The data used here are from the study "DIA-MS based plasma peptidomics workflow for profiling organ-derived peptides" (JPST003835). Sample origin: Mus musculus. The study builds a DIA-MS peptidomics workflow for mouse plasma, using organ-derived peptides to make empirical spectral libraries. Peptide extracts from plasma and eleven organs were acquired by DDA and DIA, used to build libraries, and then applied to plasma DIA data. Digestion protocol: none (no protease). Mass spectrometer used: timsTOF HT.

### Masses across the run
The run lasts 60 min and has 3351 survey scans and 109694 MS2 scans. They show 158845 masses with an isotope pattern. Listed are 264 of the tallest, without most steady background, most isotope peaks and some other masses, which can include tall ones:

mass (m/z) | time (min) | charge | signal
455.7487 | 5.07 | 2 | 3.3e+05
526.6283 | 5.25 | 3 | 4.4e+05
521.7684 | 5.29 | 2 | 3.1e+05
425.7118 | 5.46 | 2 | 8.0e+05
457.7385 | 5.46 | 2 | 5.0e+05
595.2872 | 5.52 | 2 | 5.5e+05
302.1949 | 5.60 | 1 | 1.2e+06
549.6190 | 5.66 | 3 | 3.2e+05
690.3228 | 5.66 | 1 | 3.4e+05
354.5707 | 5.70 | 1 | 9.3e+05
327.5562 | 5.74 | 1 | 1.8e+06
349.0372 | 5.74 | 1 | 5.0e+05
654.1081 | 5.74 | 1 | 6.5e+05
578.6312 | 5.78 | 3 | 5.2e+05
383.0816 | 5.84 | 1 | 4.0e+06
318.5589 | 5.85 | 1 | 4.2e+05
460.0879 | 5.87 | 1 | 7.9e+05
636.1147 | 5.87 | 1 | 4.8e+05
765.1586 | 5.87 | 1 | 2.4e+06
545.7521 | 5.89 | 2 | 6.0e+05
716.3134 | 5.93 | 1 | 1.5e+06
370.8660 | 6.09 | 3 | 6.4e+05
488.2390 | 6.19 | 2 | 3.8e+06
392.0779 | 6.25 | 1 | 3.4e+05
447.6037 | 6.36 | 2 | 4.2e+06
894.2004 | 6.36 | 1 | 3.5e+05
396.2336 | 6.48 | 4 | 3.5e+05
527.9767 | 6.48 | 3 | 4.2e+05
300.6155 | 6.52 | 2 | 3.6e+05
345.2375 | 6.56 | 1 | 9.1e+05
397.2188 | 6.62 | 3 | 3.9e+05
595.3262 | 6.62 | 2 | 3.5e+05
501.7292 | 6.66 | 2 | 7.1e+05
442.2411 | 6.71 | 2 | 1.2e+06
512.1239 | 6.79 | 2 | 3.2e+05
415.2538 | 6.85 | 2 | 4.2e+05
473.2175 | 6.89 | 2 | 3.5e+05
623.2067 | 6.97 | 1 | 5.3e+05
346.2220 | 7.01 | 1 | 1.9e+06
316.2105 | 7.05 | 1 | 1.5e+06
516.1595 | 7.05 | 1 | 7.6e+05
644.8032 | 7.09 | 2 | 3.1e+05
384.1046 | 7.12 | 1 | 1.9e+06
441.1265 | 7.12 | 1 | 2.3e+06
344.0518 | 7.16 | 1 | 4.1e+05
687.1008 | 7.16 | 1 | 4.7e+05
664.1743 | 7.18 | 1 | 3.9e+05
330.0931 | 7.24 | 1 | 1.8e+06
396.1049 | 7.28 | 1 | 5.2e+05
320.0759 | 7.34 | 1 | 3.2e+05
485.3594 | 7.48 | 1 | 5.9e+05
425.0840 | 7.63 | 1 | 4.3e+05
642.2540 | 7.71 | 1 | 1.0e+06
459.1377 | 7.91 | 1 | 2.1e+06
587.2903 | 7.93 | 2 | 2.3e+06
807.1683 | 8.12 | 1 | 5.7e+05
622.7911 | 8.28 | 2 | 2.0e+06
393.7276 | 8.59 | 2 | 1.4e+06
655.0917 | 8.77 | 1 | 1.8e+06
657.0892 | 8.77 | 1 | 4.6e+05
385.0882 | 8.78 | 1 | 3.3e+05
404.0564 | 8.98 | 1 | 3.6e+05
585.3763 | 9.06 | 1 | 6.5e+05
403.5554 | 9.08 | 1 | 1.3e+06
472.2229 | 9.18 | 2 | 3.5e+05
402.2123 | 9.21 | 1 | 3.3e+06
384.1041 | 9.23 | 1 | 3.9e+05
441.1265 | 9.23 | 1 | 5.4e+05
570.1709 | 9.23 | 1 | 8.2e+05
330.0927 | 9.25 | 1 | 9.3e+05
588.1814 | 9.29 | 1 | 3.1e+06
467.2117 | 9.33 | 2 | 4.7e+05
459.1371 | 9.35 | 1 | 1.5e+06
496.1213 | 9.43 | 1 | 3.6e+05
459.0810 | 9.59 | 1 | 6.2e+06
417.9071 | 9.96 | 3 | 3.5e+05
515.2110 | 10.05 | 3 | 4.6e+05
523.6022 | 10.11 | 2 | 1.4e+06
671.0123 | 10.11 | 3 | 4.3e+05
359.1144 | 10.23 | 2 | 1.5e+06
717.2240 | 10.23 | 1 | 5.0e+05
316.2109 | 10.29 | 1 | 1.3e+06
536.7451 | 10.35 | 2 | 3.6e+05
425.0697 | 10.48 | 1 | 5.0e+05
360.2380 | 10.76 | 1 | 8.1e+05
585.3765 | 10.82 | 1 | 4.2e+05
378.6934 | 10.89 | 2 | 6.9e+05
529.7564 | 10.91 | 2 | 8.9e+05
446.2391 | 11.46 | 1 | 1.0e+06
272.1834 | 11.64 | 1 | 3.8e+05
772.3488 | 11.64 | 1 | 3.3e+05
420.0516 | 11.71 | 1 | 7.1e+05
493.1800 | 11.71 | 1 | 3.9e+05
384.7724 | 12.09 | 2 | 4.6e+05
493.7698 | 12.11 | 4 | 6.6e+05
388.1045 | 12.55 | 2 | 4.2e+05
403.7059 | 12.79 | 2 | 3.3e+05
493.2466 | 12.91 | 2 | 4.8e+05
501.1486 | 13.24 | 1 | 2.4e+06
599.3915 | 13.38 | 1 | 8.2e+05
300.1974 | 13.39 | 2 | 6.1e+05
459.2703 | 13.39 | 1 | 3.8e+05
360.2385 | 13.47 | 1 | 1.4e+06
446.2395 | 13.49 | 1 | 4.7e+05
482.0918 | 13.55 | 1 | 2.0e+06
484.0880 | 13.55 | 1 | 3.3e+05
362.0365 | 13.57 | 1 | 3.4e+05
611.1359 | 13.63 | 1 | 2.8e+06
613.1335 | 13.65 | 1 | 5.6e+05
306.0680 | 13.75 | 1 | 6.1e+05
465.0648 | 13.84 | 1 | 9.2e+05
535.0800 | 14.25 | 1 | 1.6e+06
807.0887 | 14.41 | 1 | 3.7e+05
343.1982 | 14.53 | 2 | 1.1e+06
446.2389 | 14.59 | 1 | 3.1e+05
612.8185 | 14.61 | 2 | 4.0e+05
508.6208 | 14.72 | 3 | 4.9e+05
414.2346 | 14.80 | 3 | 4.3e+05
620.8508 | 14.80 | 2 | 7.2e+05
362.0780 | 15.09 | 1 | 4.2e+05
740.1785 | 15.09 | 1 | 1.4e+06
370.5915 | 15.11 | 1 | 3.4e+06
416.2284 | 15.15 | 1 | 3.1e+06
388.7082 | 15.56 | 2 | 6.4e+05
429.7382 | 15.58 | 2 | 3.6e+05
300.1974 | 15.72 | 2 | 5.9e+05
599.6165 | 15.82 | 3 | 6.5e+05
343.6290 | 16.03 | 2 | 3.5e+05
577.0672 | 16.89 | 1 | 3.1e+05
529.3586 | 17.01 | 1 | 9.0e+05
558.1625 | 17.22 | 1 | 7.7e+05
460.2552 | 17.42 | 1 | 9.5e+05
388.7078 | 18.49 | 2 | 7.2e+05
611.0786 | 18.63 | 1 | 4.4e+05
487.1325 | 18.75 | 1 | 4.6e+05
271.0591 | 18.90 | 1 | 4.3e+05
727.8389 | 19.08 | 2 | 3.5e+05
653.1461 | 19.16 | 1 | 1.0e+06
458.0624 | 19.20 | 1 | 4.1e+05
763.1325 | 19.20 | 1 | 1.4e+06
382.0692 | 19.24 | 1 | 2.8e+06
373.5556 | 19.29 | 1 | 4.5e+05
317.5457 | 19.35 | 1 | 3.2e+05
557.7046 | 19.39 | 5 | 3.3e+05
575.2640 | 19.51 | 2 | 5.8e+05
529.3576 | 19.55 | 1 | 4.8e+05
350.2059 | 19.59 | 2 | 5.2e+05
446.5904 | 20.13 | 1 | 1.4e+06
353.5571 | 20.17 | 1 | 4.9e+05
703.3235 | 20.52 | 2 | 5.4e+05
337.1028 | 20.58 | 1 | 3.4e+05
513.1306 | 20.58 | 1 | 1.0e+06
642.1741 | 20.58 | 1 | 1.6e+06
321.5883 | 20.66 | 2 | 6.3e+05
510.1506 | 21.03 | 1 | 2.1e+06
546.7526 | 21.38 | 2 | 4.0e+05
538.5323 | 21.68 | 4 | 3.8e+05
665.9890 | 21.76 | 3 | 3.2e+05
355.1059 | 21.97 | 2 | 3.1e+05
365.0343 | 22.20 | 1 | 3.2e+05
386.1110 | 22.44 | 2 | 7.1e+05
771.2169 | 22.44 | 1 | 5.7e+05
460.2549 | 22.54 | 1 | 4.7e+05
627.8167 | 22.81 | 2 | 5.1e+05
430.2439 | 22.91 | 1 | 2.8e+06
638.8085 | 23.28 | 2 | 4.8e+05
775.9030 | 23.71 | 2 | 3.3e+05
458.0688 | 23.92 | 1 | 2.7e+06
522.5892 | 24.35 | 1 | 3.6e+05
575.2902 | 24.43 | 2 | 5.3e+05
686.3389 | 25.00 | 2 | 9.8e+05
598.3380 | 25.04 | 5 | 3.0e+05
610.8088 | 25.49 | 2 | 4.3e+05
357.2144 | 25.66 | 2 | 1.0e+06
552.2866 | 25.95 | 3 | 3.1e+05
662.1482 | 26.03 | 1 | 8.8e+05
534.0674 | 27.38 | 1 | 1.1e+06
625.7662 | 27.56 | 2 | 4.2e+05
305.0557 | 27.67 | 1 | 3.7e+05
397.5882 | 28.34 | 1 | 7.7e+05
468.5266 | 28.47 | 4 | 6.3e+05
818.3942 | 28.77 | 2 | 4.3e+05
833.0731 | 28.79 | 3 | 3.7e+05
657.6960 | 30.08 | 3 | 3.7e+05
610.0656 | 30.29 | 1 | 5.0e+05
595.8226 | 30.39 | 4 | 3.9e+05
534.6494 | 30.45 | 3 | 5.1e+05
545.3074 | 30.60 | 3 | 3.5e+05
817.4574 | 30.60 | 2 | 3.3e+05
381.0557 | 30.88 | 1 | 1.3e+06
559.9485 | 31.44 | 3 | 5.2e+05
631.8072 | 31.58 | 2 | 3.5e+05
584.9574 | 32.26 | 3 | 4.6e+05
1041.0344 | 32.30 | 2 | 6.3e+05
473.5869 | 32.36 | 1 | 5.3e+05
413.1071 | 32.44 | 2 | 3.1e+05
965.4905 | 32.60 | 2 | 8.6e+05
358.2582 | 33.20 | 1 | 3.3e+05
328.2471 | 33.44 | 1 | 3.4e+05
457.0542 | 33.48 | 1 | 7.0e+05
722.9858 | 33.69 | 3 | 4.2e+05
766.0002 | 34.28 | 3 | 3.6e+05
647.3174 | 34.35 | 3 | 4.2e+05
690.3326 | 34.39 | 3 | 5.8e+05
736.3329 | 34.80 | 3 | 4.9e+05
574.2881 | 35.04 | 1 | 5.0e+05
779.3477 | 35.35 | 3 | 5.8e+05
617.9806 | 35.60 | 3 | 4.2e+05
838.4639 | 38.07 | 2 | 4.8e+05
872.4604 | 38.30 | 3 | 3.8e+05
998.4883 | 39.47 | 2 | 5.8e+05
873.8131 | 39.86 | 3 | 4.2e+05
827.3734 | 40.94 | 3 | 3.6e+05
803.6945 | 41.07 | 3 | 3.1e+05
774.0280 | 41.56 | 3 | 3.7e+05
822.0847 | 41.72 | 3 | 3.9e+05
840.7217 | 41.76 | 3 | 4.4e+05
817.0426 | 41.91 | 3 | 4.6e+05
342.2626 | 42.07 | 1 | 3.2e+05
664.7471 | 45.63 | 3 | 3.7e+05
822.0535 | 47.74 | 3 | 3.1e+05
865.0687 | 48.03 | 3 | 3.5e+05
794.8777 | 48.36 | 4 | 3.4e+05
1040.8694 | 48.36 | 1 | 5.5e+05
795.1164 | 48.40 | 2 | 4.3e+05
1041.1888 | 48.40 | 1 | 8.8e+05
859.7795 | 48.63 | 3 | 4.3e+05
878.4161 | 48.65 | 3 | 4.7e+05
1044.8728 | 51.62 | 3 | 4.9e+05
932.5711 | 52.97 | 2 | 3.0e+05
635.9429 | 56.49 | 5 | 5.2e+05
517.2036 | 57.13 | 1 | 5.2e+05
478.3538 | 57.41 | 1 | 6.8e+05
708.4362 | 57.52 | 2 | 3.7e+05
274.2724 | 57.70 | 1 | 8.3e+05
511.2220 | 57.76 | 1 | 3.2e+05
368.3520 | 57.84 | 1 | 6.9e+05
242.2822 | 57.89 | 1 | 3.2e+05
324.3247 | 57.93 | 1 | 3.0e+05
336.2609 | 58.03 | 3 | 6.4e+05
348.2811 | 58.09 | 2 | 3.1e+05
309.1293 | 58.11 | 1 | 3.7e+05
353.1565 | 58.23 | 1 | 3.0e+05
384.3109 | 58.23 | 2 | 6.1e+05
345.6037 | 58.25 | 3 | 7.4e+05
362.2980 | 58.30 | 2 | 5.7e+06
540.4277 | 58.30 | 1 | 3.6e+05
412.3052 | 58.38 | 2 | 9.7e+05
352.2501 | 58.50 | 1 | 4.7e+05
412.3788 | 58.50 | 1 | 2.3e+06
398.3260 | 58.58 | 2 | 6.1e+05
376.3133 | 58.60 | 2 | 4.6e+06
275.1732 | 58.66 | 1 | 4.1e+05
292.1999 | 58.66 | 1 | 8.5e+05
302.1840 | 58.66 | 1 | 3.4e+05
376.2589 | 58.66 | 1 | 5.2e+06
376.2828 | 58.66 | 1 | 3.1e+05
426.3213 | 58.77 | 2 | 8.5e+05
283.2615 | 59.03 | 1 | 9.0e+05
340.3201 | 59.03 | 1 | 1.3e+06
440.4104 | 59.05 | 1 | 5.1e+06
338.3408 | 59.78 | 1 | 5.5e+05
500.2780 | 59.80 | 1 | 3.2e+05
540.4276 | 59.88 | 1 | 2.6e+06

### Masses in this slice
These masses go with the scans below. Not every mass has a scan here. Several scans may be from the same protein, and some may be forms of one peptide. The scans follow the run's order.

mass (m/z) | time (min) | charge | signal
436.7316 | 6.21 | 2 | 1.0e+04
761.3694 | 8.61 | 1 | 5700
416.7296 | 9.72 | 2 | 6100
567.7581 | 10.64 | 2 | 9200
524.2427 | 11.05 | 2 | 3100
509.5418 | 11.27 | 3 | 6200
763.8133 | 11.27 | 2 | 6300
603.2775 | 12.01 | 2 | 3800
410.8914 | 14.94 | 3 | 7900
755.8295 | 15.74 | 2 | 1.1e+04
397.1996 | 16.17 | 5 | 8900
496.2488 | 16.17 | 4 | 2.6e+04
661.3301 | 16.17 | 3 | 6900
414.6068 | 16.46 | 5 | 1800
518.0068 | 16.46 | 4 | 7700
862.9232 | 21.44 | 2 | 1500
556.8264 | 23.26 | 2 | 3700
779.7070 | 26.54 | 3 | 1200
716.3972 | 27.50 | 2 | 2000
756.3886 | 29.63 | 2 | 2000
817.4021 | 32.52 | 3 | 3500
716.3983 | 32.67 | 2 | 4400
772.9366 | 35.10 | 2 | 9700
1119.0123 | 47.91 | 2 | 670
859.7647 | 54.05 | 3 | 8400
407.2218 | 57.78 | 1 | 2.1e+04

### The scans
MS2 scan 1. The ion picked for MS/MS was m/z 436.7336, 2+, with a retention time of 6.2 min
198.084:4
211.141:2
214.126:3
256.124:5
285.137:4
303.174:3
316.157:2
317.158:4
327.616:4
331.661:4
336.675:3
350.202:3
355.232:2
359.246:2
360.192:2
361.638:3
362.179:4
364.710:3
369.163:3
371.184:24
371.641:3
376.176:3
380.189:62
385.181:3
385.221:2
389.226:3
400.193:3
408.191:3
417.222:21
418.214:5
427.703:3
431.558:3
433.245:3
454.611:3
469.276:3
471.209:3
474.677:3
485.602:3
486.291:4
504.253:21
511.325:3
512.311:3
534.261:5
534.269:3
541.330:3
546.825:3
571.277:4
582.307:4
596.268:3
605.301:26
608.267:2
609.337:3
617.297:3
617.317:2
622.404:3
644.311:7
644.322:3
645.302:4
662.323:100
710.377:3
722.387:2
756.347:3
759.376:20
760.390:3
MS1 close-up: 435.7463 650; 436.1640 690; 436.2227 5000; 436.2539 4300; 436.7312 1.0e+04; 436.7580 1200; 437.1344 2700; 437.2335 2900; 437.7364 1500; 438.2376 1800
Leading candidate: LPGTSGGRQ - near certain
Source protein: Neurogenic locus notch homolog protein 1 (Notch1, Q01705)
Ions assigned: y2 303.174, y3 360.192, y4 417.222, y5 504.253, y6 605.301, y7 662.323, y7++ 331.661, y8 759.376, y8++ 380.189, b2 211.141, y4-NH3 400.193, y7-H2O 644.311, y7-NH3 645.302, y8-H2O++ 371.184

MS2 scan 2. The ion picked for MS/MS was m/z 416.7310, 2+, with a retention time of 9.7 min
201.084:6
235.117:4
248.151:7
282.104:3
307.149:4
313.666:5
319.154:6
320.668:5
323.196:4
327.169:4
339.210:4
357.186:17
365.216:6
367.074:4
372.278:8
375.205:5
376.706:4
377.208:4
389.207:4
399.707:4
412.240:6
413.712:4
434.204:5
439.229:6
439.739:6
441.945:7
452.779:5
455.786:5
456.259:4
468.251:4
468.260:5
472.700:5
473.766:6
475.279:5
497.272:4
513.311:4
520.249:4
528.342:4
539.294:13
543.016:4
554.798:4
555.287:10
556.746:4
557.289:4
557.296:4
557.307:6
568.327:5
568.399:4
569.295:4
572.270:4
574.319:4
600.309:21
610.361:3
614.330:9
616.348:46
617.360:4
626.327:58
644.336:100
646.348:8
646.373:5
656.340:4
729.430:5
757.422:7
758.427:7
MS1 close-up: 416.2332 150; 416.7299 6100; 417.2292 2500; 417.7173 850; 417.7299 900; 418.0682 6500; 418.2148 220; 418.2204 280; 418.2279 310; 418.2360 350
Leading candidate: AERVTSLG - near certain
Source protein: Cysteine-rich protein 1 (Crip1, P63254)
Ions assigned: y4 377.208, b2 201.084, b3 357.186, b4 456.259, b5 557.307, b6 644.336, b7 757.422, b4-NH3 439.229, b5-H2O 539.294, b6-H2O 626.327, b6-H2O++ 313.666, a7 729.430

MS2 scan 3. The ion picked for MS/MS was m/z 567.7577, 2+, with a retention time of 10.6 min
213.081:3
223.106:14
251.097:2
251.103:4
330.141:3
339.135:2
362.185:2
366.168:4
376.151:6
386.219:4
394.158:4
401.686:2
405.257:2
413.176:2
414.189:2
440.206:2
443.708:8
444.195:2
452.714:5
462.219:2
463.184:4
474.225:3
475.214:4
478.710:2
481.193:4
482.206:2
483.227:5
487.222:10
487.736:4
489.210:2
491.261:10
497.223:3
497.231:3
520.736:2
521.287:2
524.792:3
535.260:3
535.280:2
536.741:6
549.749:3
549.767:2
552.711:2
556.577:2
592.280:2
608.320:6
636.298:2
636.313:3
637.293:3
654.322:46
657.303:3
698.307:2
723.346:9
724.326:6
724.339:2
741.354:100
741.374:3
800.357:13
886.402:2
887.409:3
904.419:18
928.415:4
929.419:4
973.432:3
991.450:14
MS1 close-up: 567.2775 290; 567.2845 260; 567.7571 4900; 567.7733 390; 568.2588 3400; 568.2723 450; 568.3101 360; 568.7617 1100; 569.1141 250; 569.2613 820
Leading candidate: [Acetyl]-TSYSYRQTS - near certain
Source protein: Keratin, type I cytoskeletal 19 (Krt19, P19001) (or a close relative)
Ions assigned: y4 491.261, y5 654.322, y6 741.354, y7 904.419, y7++ 452.714, y8 991.450, b3 394.158, b4 481.193, b6 800.357, b7 928.415, y4-NH3 474.225, y5-H2O 636.313, y5-NH3 637.293, y6-H2O 723.346, y6-NH3 724.326, y7-H2O 886.402, y7-H2O++ 443.708, y7-NH3++ 444.195, y8-H2O 973.432, y8-H2O++ 487.222, b3-H2O 376.151, b4-H2O 463.184, a3 366.168, SY-CO internal 223.106, SY internal 251.103, SYRQ internal 535.260, y7-H2O M+1 887.409, b7 M+1 929.419

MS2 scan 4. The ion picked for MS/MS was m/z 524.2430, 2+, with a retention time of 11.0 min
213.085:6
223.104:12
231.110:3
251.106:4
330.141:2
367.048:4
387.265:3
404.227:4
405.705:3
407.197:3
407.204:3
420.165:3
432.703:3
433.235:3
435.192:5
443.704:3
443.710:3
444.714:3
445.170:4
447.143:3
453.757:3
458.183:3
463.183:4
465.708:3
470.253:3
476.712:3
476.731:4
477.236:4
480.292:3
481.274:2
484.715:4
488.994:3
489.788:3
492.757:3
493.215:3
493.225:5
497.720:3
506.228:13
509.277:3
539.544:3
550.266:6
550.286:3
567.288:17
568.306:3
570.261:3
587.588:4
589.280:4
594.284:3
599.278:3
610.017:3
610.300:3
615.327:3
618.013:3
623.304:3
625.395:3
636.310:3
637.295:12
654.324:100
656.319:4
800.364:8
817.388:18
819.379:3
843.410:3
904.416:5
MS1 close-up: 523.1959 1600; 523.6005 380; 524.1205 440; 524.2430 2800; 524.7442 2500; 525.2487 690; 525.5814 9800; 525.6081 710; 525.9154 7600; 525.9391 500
Compared with scan 3, this peptide measures about 87.03 Da lighter. Recurring here: that scan's b6. Shifted by that mass: scan 3's y4 to 404.227 (y3 here), y5 to 567.288 (y4 here), y6 to 654.324 (y5 here), y7 to 817.388 (y6 here), y8 to 904.416 (y7 here).
Leading candidate: [Acetyl]-TSYSYRQT - near certain
Source protein: Keratin, type I cytoskeletal 19 (Krt19, P19001) (or a close relative)
Ions assigned: y3 404.227, y4 567.288, y5 654.324, y6 817.388, y7 904.416, b6 800.364, y4-NH3 550.266, y5-H2O 636.310, y5-NH3 637.295, y7-H2O++ 443.704, b2-H2O 213.085, b4-H2O 463.183, SY internal 251.106, SYR internal 407.204

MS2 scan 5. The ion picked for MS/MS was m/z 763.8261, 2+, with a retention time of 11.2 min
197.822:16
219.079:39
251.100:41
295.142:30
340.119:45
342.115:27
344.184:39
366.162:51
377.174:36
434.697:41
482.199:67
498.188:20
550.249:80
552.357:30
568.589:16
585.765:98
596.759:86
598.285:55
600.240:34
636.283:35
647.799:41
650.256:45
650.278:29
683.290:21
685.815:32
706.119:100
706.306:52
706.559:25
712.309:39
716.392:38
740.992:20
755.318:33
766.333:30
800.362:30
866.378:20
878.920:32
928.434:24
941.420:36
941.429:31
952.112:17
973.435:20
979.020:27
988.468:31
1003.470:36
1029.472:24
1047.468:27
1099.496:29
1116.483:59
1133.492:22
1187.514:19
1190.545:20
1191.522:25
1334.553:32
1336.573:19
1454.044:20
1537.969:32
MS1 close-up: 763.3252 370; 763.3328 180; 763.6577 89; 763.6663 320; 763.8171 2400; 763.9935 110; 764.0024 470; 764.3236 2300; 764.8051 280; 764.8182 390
Relative to scan 3, this peptide measures about 392.14 Da heavier. Shared peaks include that scan's b6 and b7. Moved by the same mass: scan 3's y6 to 1133.492 (y10 here).
Leading candidate: [Acetyl]-TSYSYRQTSAM[Oxidation]SS - near certain
Source protein: Keratin, type I cytoskeletal 19 (Krt19, P19001) (or a close relative)
Ions assigned: y3 340.119, y5 498.188, y10 1133.492, b6 800.362, b7 928.434, b8 1029.472, b9 1116.483, b10 1187.514, b11 1334.553, y8-NH3 866.378, y12-H2O++ 683.290, b9-NH3++ 550.249, b10-NH3++ 585.765, a3 366.162, precursor-NH3++ 755.318

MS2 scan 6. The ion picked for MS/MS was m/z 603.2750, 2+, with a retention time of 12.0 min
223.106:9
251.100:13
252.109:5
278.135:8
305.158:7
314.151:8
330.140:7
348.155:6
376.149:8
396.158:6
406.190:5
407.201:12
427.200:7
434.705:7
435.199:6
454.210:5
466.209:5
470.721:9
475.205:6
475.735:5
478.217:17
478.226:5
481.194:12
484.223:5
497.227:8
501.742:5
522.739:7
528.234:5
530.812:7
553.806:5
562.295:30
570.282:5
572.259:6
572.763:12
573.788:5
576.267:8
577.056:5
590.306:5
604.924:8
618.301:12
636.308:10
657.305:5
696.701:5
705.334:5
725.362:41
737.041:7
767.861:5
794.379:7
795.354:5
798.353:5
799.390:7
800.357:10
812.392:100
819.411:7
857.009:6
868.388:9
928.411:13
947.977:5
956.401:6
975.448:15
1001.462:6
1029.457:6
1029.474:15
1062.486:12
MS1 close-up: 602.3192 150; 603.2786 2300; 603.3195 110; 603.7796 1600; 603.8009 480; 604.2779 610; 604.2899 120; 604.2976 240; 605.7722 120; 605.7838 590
Compared with scan 3, this peptide measures about 71.03 Da heavier. Shared peaks include that scan's b4, b6 and b7. Shifted by that mass: scan 3's y4 to 562.295 (y5 here), y5 to 725.362 (y6 here), y6 to 812.392 (y7 here), y7 to 975.448 (y8 here), y8 to 1062.486 (y9 here).
Leading candidate: [Acetyl]-TSYSYRQTSA - near certain
Source protein: Keratin, type I cytoskeletal 19 (Krt19, P19001) (or a close relative)
Ions assigned: y3 278.135, y4 406.190, y5 562.295, y6 725.362, y7 812.392, y8 975.448, y9 1062.486, b4 481.194, b6 800.357, b7 928.411, b8 1029.457, y7-H2O 794.379, y7-NH3 795.354, y9-H2O++ 522.739, b3-H2O 376.149, a8 1001.462, SY-CO internal 223.106, SY internal 251.100, SYR internal 407.201

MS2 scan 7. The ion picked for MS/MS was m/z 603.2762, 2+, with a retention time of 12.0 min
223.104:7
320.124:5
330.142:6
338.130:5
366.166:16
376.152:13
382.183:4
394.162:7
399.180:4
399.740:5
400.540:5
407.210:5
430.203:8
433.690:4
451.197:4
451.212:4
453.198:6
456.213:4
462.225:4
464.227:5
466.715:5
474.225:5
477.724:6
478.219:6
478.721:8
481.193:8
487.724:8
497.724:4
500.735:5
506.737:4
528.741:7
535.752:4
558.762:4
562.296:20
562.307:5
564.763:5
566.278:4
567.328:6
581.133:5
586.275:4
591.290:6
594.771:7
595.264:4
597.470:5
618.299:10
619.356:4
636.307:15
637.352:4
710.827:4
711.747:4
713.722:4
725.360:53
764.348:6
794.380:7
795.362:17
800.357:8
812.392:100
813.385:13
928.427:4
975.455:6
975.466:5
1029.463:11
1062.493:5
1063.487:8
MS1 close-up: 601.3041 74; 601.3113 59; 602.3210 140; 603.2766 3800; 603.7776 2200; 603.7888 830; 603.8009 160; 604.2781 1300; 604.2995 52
The same precursor as scan 6 and at about the same time. Recurring here: that scan's b6, b7, b8, y5, y6, y7, y8 and y9.
Leading candidate: [Acetyl]-TSYSYRQTSA - near certain
Source protein: Keratin, type I cytoskeletal 19 (Krt19, P19001) (or a close relative)
Ions assigned: y5 562.296, y6 725.360, y7 812.392, y8 975.455, y9 1062.493, b3 394.162, b4 481.193, b6 800.357, b7 928.427, b8 1029.463, y7-H2O 794.380, y7-NH3 795.362, b3-H2O 376.152, a3 366.166, a4 453.198, precursor-NH3++ 594.771

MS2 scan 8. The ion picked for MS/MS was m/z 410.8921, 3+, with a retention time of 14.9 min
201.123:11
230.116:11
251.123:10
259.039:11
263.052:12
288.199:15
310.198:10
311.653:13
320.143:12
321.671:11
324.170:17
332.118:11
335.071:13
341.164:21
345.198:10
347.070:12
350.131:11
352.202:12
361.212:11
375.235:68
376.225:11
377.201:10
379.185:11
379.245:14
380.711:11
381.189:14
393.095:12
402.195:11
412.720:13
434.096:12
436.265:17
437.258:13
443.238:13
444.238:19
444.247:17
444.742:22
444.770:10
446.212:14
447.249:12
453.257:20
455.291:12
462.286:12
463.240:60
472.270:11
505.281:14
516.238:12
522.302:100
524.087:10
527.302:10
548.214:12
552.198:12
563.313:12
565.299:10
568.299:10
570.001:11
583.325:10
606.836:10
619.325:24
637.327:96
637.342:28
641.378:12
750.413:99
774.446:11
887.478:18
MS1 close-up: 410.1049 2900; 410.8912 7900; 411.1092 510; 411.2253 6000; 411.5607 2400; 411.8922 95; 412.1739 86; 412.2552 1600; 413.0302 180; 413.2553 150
Leading candidate: SQKHIDFSLR - near certain
Source protein: Small ribosomal subunit protein uS4 (Rps9, Q6ZWN5)
Ions assigned: y2 288.199, y3 375.235, y4 522.302, y5 637.327, y6 750.413, y7 887.478, y7++ 444.238, y4-NH3 505.281, y5-H2O 619.325, y9-H2O++ 563.313, b4-H2O 463.240, SL internal 201.123, DFS internal 350.131, KHI internal 379.245

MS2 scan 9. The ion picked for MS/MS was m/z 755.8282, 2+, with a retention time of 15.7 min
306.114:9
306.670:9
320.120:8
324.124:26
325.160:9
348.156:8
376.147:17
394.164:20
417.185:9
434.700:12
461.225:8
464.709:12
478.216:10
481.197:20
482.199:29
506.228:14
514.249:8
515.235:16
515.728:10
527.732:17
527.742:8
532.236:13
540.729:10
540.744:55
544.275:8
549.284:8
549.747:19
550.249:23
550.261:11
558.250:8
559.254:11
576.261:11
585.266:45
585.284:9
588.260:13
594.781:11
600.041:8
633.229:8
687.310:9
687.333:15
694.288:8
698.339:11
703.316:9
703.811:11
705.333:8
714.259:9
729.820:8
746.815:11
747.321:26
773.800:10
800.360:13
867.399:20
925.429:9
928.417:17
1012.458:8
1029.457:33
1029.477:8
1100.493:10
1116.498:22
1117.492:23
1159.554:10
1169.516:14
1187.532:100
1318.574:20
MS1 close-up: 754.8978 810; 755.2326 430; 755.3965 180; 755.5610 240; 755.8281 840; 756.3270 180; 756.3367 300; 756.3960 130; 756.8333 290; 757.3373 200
Against scan 5, this peptide measures about 16.00 Da lighter. Shared peaks include scan 5's b6, b7, b8, b9 and b10. Shifted by that mass: that scan's b11 to 1318.574, y3 to 324.124, y5 to 482.199, y10 to 1117.492.
Leading candidate: [Acetyl]-TSYSYRQTSAMSS - near certain
Source protein: Keratin, type I cytoskeletal 19 (Krt19, P19001) (or a close relative)
Ions assigned: y3 324.124, y5 482.199, y8 867.399, y9++ 515.728, y10 1117.492, y10++ 559.254, b3 394.164, b4 481.197, b6 800.360, b7 928.417, b7++ 464.709, b8 1029.457, b8++ 515.235, b9 1116.498, b10 1187.532, b11 1318.574, b12++ 703.316, y3-H2O 306.114, y9-H2O 1012.458, b3-H2O 376.147, b8-H2O++ 506.228, b9-H2O++ 549.747, b9-NH3++ 550.249, b10-H2O 1169.516, b10-H2O++ 585.266, b12-H2O++ 694.288, precursor-H2O++ 746.815, precursor-NH3++ 747.321, b12++ M+1 703.811

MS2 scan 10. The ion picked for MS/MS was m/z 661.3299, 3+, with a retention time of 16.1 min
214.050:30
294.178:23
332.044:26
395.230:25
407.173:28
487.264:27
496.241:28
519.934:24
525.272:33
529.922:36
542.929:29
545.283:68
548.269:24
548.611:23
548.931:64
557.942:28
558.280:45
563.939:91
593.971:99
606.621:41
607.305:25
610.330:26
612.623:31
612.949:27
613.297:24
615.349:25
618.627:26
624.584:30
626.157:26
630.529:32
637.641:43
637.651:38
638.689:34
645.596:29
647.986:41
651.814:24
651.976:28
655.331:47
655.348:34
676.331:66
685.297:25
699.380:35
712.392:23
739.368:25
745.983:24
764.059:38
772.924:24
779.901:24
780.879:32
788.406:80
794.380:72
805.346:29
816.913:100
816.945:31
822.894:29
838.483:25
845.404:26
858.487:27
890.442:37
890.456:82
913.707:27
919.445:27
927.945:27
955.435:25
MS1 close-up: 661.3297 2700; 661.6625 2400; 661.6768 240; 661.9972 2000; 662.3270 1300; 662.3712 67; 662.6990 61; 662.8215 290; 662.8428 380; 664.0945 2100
Leading candidate: AMFGPKGFGRGGAESHTFK - very likely
Source protein: Cysteine-rich protein 1 (Crip1, P63254)
Ions assigned: y2 294.178, y3 395.230, y10++ 545.283, y15++ 788.406, y16++ 816.913, y17++ 890.456, y17+++ 593.971, y18+++ 637.651, b4 407.173, b10++ 525.272, b16++ 794.380, y15-NH3++ 779.901, precursor-H2O+++ 655.331, PKGFG internal 487.264

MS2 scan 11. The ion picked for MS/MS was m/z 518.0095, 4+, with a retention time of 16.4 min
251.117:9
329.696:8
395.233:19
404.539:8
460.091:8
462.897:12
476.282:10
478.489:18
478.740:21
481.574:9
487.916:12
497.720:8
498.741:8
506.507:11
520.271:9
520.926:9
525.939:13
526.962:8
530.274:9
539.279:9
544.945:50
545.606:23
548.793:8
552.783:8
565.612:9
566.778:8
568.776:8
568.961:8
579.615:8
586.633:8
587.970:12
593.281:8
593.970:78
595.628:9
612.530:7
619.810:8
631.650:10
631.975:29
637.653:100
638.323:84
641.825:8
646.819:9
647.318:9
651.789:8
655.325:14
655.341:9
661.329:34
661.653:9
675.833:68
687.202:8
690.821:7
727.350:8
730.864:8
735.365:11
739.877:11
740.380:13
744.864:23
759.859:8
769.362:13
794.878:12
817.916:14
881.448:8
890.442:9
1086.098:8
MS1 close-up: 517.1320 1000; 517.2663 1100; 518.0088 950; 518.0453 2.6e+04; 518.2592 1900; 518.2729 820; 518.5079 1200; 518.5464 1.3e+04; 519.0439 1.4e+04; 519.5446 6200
Relative to scan 10, this peptide measures about 87.04 Da heavier. Shared peaks include scan 10's y3, y17++, y17+++ and y18+++.
Leading candidate: SAMFGPKGFGRGGAESHTFK - near certain
Source protein: Cysteine-rich protein 1 (Crip1, P63254)
Ions assigned: y3 395.233, y12++ 647.318, y13++ 675.833, y14++ 739.877, y15+++ 525.939, y16+++ 544.945, y17++ 890.442, y17+++ 593.970, y18+++ 637.653, y18++++ 478.489, b11++ 568.776, b14++ 661.329, b16++ 769.362, y12-H2O++ 638.323, y14-H2O++ 730.864, y17-H2O++ 881.448, y18++++ M+1 478.740, y14++ M+1 740.380

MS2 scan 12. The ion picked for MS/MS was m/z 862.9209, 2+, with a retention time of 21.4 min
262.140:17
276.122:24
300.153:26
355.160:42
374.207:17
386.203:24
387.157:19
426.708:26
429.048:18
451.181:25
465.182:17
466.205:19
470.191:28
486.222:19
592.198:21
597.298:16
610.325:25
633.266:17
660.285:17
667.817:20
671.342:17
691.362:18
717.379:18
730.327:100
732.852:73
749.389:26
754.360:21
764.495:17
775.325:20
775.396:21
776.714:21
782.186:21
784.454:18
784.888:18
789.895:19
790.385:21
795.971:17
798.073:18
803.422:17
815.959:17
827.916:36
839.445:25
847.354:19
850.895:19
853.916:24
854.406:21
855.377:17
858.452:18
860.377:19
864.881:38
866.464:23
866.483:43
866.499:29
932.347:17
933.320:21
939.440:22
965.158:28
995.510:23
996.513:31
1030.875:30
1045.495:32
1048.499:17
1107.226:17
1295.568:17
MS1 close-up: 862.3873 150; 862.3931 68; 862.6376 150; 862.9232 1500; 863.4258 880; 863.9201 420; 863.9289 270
Leading candidate: AGEKPNGLVEPEQDLE - very likely
Source protein: Secretogranin-2 (Scg2, Q03517)
Ions assigned: y5 633.266, y6 730.327, b4 386.203, b6 597.298, b9 866.464, b10 995.510, b14++ 732.852, y4-H2O 486.222, y14-H2O++ 789.895, y14-NH3++ 790.385, b8-H2O 749.389, precursor-H2O++ 853.916, precursor-NH3++ 854.406, PEQ internal 355.160

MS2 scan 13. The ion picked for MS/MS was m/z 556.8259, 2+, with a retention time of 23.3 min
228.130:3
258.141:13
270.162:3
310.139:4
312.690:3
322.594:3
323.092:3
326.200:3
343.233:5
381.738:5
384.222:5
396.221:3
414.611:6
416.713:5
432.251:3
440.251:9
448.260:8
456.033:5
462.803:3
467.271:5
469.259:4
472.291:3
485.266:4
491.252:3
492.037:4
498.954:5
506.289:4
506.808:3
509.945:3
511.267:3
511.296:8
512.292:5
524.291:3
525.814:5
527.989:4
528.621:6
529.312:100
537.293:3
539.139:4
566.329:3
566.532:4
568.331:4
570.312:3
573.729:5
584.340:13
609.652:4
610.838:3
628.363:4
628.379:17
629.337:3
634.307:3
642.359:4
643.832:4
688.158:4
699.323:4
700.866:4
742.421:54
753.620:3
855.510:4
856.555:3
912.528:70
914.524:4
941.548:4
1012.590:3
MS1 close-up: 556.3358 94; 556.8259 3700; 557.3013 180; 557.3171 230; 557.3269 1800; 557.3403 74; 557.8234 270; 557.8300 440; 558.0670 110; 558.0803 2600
Leading candidate: TVGLNVPASVR - near certain
Source protein: Cytochrome b-c1 complex subunit Rieske, mitochondrial (Uqcrfs1, Q9CR68)
Ions assigned: y4 432.251, y5 529.312, y6 628.379, y7 742.421, y8 855.510, y9 912.528, b3 258.141, b5 485.266, b6 584.340, y5-H2O 511.296, y5-NH3 512.292, y9-NH3++ 448.260, b6-H2O 566.329, VGLN internal 384.222

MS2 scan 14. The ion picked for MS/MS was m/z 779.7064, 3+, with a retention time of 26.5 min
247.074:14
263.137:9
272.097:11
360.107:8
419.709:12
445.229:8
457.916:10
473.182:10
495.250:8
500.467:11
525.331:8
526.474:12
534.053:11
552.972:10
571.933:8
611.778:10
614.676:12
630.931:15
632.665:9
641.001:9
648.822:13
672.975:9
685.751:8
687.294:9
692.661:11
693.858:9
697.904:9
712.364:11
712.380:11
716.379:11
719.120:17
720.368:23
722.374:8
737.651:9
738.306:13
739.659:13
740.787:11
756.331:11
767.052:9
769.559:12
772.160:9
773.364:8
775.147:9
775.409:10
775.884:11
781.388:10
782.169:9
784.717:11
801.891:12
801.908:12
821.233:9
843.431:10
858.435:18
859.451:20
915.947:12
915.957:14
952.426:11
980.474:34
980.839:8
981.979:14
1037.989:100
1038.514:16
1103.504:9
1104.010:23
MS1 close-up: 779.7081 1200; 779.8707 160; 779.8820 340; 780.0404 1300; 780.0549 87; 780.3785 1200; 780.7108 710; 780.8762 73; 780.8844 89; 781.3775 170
Leading candidate: VGSLKNEDTPNRQYLDEDML - very likely
Source protein: Secretogranin-2 (Scg2, Q03517)
Ions assigned: b8 843.431, b13++ 720.368, b14++ 801.891, b15++ 858.435, b16++ 915.957, b17++ 980.474, b18++ 1037.989, b19++ 1103.504, DED internal 360.107

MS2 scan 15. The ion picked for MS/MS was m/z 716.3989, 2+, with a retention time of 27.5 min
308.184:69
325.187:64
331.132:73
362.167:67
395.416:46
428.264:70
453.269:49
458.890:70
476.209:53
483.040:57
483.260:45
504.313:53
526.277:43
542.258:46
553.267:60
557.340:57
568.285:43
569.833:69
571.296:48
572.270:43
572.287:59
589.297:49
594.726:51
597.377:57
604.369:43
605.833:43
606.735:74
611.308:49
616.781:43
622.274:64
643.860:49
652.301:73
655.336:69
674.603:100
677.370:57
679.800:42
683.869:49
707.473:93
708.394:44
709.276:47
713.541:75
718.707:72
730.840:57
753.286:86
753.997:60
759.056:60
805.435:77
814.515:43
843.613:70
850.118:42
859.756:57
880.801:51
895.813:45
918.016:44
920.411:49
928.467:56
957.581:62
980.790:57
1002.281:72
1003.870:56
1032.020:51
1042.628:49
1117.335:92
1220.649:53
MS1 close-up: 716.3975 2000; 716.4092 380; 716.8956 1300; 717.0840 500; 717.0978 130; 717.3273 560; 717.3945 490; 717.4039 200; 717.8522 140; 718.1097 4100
Leading candidate: LVKYPELLNTNQ - very likely
Source protein: Secretogranin-2 (Scg2, Q03517)
Ions assigned: y3 362.167, y4 476.209, y5 589.297, y8 928.467, b4 504.313, y5-NH3 572.270

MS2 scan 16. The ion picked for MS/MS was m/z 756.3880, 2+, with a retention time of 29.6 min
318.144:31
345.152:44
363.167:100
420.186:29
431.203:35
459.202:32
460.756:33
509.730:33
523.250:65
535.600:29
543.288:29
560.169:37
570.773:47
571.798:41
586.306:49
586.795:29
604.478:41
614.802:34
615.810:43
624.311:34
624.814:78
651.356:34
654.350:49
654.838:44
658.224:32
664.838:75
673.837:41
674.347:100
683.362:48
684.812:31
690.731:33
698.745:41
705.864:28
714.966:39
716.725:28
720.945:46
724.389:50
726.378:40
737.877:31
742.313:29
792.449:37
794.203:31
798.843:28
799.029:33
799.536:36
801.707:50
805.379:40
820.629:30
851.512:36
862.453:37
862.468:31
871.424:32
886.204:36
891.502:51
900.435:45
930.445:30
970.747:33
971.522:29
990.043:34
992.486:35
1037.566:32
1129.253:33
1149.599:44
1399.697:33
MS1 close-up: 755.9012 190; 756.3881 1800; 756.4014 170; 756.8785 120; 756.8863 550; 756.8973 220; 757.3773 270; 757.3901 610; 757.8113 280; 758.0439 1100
Leading candidate: FGGTGGGSVRIGSGGVF - very likely
Source protein: Keratin, type I cytoskeletal 19 (Krt19, P19001) (or a close relative)
Ions assigned: y6 523.250, y8 792.449, y9 891.502, y13 1149.599, b4 363.167, b5 420.186, b15++ 624.311, b16++ 673.837, y16-NH3++ 674.347, b4-H2O 345.152, b6-H2O 459.202, b14-H2O++ 586.795, b16-H2O++ 664.838

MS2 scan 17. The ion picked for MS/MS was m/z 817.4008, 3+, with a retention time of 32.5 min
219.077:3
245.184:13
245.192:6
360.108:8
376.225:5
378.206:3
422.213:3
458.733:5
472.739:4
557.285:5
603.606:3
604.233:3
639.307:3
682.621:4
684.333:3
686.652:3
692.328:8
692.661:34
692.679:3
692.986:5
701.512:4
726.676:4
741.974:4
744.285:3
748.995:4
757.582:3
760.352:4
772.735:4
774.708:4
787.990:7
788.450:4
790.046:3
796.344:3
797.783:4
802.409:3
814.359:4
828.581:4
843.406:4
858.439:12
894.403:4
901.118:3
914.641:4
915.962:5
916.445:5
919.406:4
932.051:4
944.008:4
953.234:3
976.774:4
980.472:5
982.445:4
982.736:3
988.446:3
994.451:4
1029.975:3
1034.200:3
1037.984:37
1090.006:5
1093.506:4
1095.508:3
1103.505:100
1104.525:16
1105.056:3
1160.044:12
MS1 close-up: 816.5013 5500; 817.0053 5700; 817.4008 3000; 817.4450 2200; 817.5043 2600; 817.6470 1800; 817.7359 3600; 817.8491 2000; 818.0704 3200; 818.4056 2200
Compared with scan 14, the neutral mass is about 113.08 Da heavier. The peaks in common include scan 14's b15++, b17++, b18++ and b19++.
Leading candidate: VGSLKNEDTPNRQYLDEDMLL - very likely
Source protein: Secretogranin-2 (Scg2, Q03517)
Ions assigned: y2 245.184, y3 376.225, b8++ 422.213, b9++ 472.739, b15++ 858.439, b17++ 980.472, b18++ 1037.984, b19++ 1103.505, b20++ 1160.044, y10-H2O++ 639.307

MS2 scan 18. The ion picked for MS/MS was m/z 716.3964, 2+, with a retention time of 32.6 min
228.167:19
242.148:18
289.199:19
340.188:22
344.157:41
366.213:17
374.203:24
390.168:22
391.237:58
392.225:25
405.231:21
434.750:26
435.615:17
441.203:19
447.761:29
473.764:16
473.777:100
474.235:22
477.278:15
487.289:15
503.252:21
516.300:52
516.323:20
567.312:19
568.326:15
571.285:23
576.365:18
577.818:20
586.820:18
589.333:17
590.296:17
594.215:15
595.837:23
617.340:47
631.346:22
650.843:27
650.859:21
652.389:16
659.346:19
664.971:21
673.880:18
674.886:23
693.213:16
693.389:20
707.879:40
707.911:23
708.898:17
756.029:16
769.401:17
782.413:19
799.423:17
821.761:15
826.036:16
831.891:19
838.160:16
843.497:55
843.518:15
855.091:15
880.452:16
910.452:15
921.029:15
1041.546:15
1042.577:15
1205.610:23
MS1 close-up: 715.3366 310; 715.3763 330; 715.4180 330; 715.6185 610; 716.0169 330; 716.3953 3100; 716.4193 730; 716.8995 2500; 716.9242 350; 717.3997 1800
Leading candidate: VKYPELLNTNQL - near certain
Source protein: Secretogranin-2 (Scg2, Q03517)
Ions assigned: y3 374.203, y9 1041.546, b2 228.167, b3 391.237, b5 617.340, b7 843.497, b10++ 586.820, b11++ 650.843, y2-H2O 242.148, y5-H2O 571.285, b10-H2O++ 577.818, a5 589.333, precursor-NH3++ 707.879, PEL internal 340.188, TNQ internal 344.157, YPE internal 390.168, YPEL internal 503.252, PELLN internal 567.312

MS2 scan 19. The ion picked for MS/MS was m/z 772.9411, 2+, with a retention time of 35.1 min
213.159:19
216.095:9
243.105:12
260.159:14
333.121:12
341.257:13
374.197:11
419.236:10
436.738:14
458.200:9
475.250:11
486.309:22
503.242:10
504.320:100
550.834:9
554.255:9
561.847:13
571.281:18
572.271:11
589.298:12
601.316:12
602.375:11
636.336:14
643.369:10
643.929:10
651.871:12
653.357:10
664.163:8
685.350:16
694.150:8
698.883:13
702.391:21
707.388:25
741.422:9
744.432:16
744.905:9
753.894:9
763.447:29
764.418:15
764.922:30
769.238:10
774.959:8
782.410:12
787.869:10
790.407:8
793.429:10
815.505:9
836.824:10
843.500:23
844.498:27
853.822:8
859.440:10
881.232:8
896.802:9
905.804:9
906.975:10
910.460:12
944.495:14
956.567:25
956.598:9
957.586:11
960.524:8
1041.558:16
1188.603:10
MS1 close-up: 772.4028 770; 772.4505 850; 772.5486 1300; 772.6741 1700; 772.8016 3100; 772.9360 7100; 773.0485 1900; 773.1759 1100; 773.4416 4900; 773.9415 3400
Against scan 15, the neutral mass is about 113.08 Da heavier. Recurring here: that scan's b4. Shifted by that mass: scan 15's y3 to 475.250 (y4 here), y4 to 589.298 (y5 here), y5 to 702.391 (y6 here), y8 to 1041.558 (y9 here).
Leading candidate: LVKYPELLNTNQL - near certain
Source protein: Secretogranin-2 (Scg2, Q03517)
Ions assigned: y2 260.159, y3 374.197, y4 475.250, y5 589.298, y6 702.391, y8 944.495, y9 1041.558, b2 213.159, b3 341.257, b4 504.320, b7 843.500, b8 956.567, b11++ 643.369, b12++ 707.388, y5-H2O 571.281, y5-NH3 572.271, y6-NH3 685.350, b4-H2O 486.309, b12-NH3++ 698.883, a7 815.505, precursor-NH3++ 764.418, NTNQ internal 458.200

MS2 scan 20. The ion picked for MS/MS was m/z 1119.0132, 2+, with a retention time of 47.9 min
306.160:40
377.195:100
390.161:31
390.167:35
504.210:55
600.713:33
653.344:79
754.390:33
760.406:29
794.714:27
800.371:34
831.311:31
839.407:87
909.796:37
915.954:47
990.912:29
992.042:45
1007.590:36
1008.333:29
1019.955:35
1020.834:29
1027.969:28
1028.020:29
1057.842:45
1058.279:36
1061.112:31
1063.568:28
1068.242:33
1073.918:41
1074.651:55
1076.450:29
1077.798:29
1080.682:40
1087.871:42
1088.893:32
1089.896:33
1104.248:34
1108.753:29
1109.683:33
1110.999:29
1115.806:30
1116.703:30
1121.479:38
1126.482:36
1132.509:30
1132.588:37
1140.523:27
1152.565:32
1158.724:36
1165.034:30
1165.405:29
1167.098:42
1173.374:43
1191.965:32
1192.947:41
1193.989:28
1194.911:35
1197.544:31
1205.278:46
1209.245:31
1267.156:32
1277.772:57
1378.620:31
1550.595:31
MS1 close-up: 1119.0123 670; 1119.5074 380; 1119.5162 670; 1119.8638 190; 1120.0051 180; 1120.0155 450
Leading candidate: [Gln->pyro-Glu]-QAPYENLNDQELGEYLARM - very likely
Source protein: Secretogranin-2 (Scg2, Q03517)
Ions assigned: y2 306.160, y3 377.195, y5 653.344, y7 839.407, y17++ 1027.969

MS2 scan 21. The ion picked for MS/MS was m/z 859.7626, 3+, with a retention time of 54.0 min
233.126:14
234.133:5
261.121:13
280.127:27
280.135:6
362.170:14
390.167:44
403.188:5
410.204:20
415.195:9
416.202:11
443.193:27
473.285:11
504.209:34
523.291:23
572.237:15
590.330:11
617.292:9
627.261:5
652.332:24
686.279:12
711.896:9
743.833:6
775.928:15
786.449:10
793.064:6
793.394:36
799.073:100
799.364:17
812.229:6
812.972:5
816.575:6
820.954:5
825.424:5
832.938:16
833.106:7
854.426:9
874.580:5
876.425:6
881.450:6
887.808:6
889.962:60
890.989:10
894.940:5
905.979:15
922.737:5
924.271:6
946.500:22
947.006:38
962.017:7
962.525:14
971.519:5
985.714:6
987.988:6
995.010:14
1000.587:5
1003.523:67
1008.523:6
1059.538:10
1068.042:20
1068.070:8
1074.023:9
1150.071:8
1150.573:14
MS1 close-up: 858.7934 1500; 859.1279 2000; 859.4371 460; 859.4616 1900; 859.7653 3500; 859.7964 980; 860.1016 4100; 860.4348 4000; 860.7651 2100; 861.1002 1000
Leading candidate: [Gln->pyro-Glu]-QAPYENLNDQELGEYLARMLVK - very likely
Source protein: Secretogranin-2 (Scg2, Q03517)
Ions assigned: y10++ 590.330, y14++ 832.938, y15++ 889.962, y16++ 946.500, y17++ 1003.523, y18++ 1068.042, y20+++ 799.073, b3 280.127, b4 443.193, b5 572.237, b6 686.279, b7 799.364, y4-NH3 473.285, y15-NH3++ 881.450, y17-NH3++ 995.010, y18-NH3++ 1059.538, a4 415.195, PYE internal 390.167, PYEN internal 504.209, PYENL internal 617.292, y16++ M+1 947.006

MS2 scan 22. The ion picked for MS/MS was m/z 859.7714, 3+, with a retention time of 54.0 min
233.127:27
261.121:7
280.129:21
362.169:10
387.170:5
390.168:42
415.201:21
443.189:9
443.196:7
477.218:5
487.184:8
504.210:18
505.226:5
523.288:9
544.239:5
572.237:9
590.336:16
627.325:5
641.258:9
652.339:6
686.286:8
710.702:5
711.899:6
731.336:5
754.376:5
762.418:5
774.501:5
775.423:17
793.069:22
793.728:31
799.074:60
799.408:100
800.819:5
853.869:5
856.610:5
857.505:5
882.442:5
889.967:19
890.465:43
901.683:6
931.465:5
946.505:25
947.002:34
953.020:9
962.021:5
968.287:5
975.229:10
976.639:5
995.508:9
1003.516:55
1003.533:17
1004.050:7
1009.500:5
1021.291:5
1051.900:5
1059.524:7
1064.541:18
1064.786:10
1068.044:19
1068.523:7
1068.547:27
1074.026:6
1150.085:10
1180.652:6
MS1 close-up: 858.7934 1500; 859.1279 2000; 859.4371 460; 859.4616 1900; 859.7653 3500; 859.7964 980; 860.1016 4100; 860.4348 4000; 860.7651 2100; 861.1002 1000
The same precursor as scan 21 and at about the same time. The peaks in common include that scan's b5, b6, y10++, y15++, y16++, y17++, y18++ and y20+++.
Leading candidate: [Gln->pyro-Glu]-QAPYENLNDQELGEYLARMLVK - very likely
Source protein: Secretogranin-2 (Scg2, Q03517)
Ions assigned: y10++ 590.336, y13++ 775.423, y15++ 889.967, y16++ 946.505, y17++ 1003.516, y18++ 1068.044, y20+++ 799.074, b3 280.129, b4 443.189, b5 572.237, b6 686.286, y18-NH3++ 1059.524, a4 415.201, a5 544.239, PYE internal 390.168, PYEN internal 504.210, PYENLN internal 731.336, y20+++ M+1 799.408, y16++ M+1 947.002, y18++ M+1 1068.547

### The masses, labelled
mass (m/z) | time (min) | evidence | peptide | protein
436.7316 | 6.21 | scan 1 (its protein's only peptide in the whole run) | LPGTSGGRQ | Notch1 (rests on one peptide)
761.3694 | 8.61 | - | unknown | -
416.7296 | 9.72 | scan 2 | AERVTSLG | Crip1
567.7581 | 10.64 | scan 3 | [Acetyl]-TSYSYRQTS | Krt19 (or a close relative)
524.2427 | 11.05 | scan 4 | [Acetyl]-TSYSYRQT | Krt19 (or a close relative)
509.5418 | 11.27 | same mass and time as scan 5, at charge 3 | [Acetyl]-TSYSYRQTSAM[Oxidation]SS | Krt19 (or a close relative)
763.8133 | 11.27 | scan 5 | [Acetyl]-TSYSYRQTSAM[Oxidation]SS | Krt19 (or a close relative)
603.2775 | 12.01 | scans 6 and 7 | [Acetyl]-TSYSYRQTSA | Krt19 (or a close relative)
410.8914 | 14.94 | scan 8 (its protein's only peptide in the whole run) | SQKHIDFSLR | Rps9 (rests on one peptide)
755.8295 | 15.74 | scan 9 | [Acetyl]-TSYSYRQTSAMSS | Krt19 (or a close relative)
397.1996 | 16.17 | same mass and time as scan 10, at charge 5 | AMFGPKGFGRGGAESHTFK | Crip1
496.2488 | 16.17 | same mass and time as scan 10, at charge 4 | AMFGPKGFGRGGAESHTFK | Crip1
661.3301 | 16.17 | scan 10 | AMFGPKGFGRGGAESHTFK | Crip1
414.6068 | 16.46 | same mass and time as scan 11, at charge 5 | SAMFGPKGFGRGGAESHTFK | Crip1
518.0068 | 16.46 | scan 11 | SAMFGPKGFGRGGAESHTFK | Crip1
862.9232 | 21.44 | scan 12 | AGEKPNGLVEPEQDLE | Scg2
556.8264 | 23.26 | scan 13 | TVGLNVPASVR | Uqcrfs1
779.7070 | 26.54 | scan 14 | VGSLKNEDTPNRQYLDEDML | Scg2
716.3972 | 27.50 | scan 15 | LVKYPELLNTNQ | Scg2
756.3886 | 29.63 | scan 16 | FGGTGGGSVRIGSGGVF | Krt19 (or a close relative)
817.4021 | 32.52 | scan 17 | VGSLKNEDTPNRQYLDEDMLL | Scg2
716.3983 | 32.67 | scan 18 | VKYPELLNTNQL | Scg2
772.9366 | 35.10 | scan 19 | LVKYPELLNTNQL | Scg2
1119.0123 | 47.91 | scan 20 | [Gln->pyro-Glu]-QAPYENLNDQELGEYLARM | Scg2
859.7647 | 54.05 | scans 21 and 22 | [Gln->pyro-Glu]-QAPYENLNDQELGEYLARMLVK | Scg2
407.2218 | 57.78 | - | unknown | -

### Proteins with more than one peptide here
- Scans 2, 10 and 11: 3 peptides of Cysteine-rich protein 1 (Crip1, P63254). These scans cover residues 14-21 and 58-77 of its 77 residues.
- Scans 3, 4, 5, 6, 7, 9 and 16: 5 peptides of Keratin, type I cytoskeletal 19 (Krt19, P19001). These scans cover residues 2-31 of its 403 residues.
- Scans 12, 14, 15, 17, 18, 19, 20, 21 and 22: 8 peptides of Secretogranin-2 (Scg2, Q03517). These scans cover residues 373-388, 493-524 and 571-591 of its 617 residues.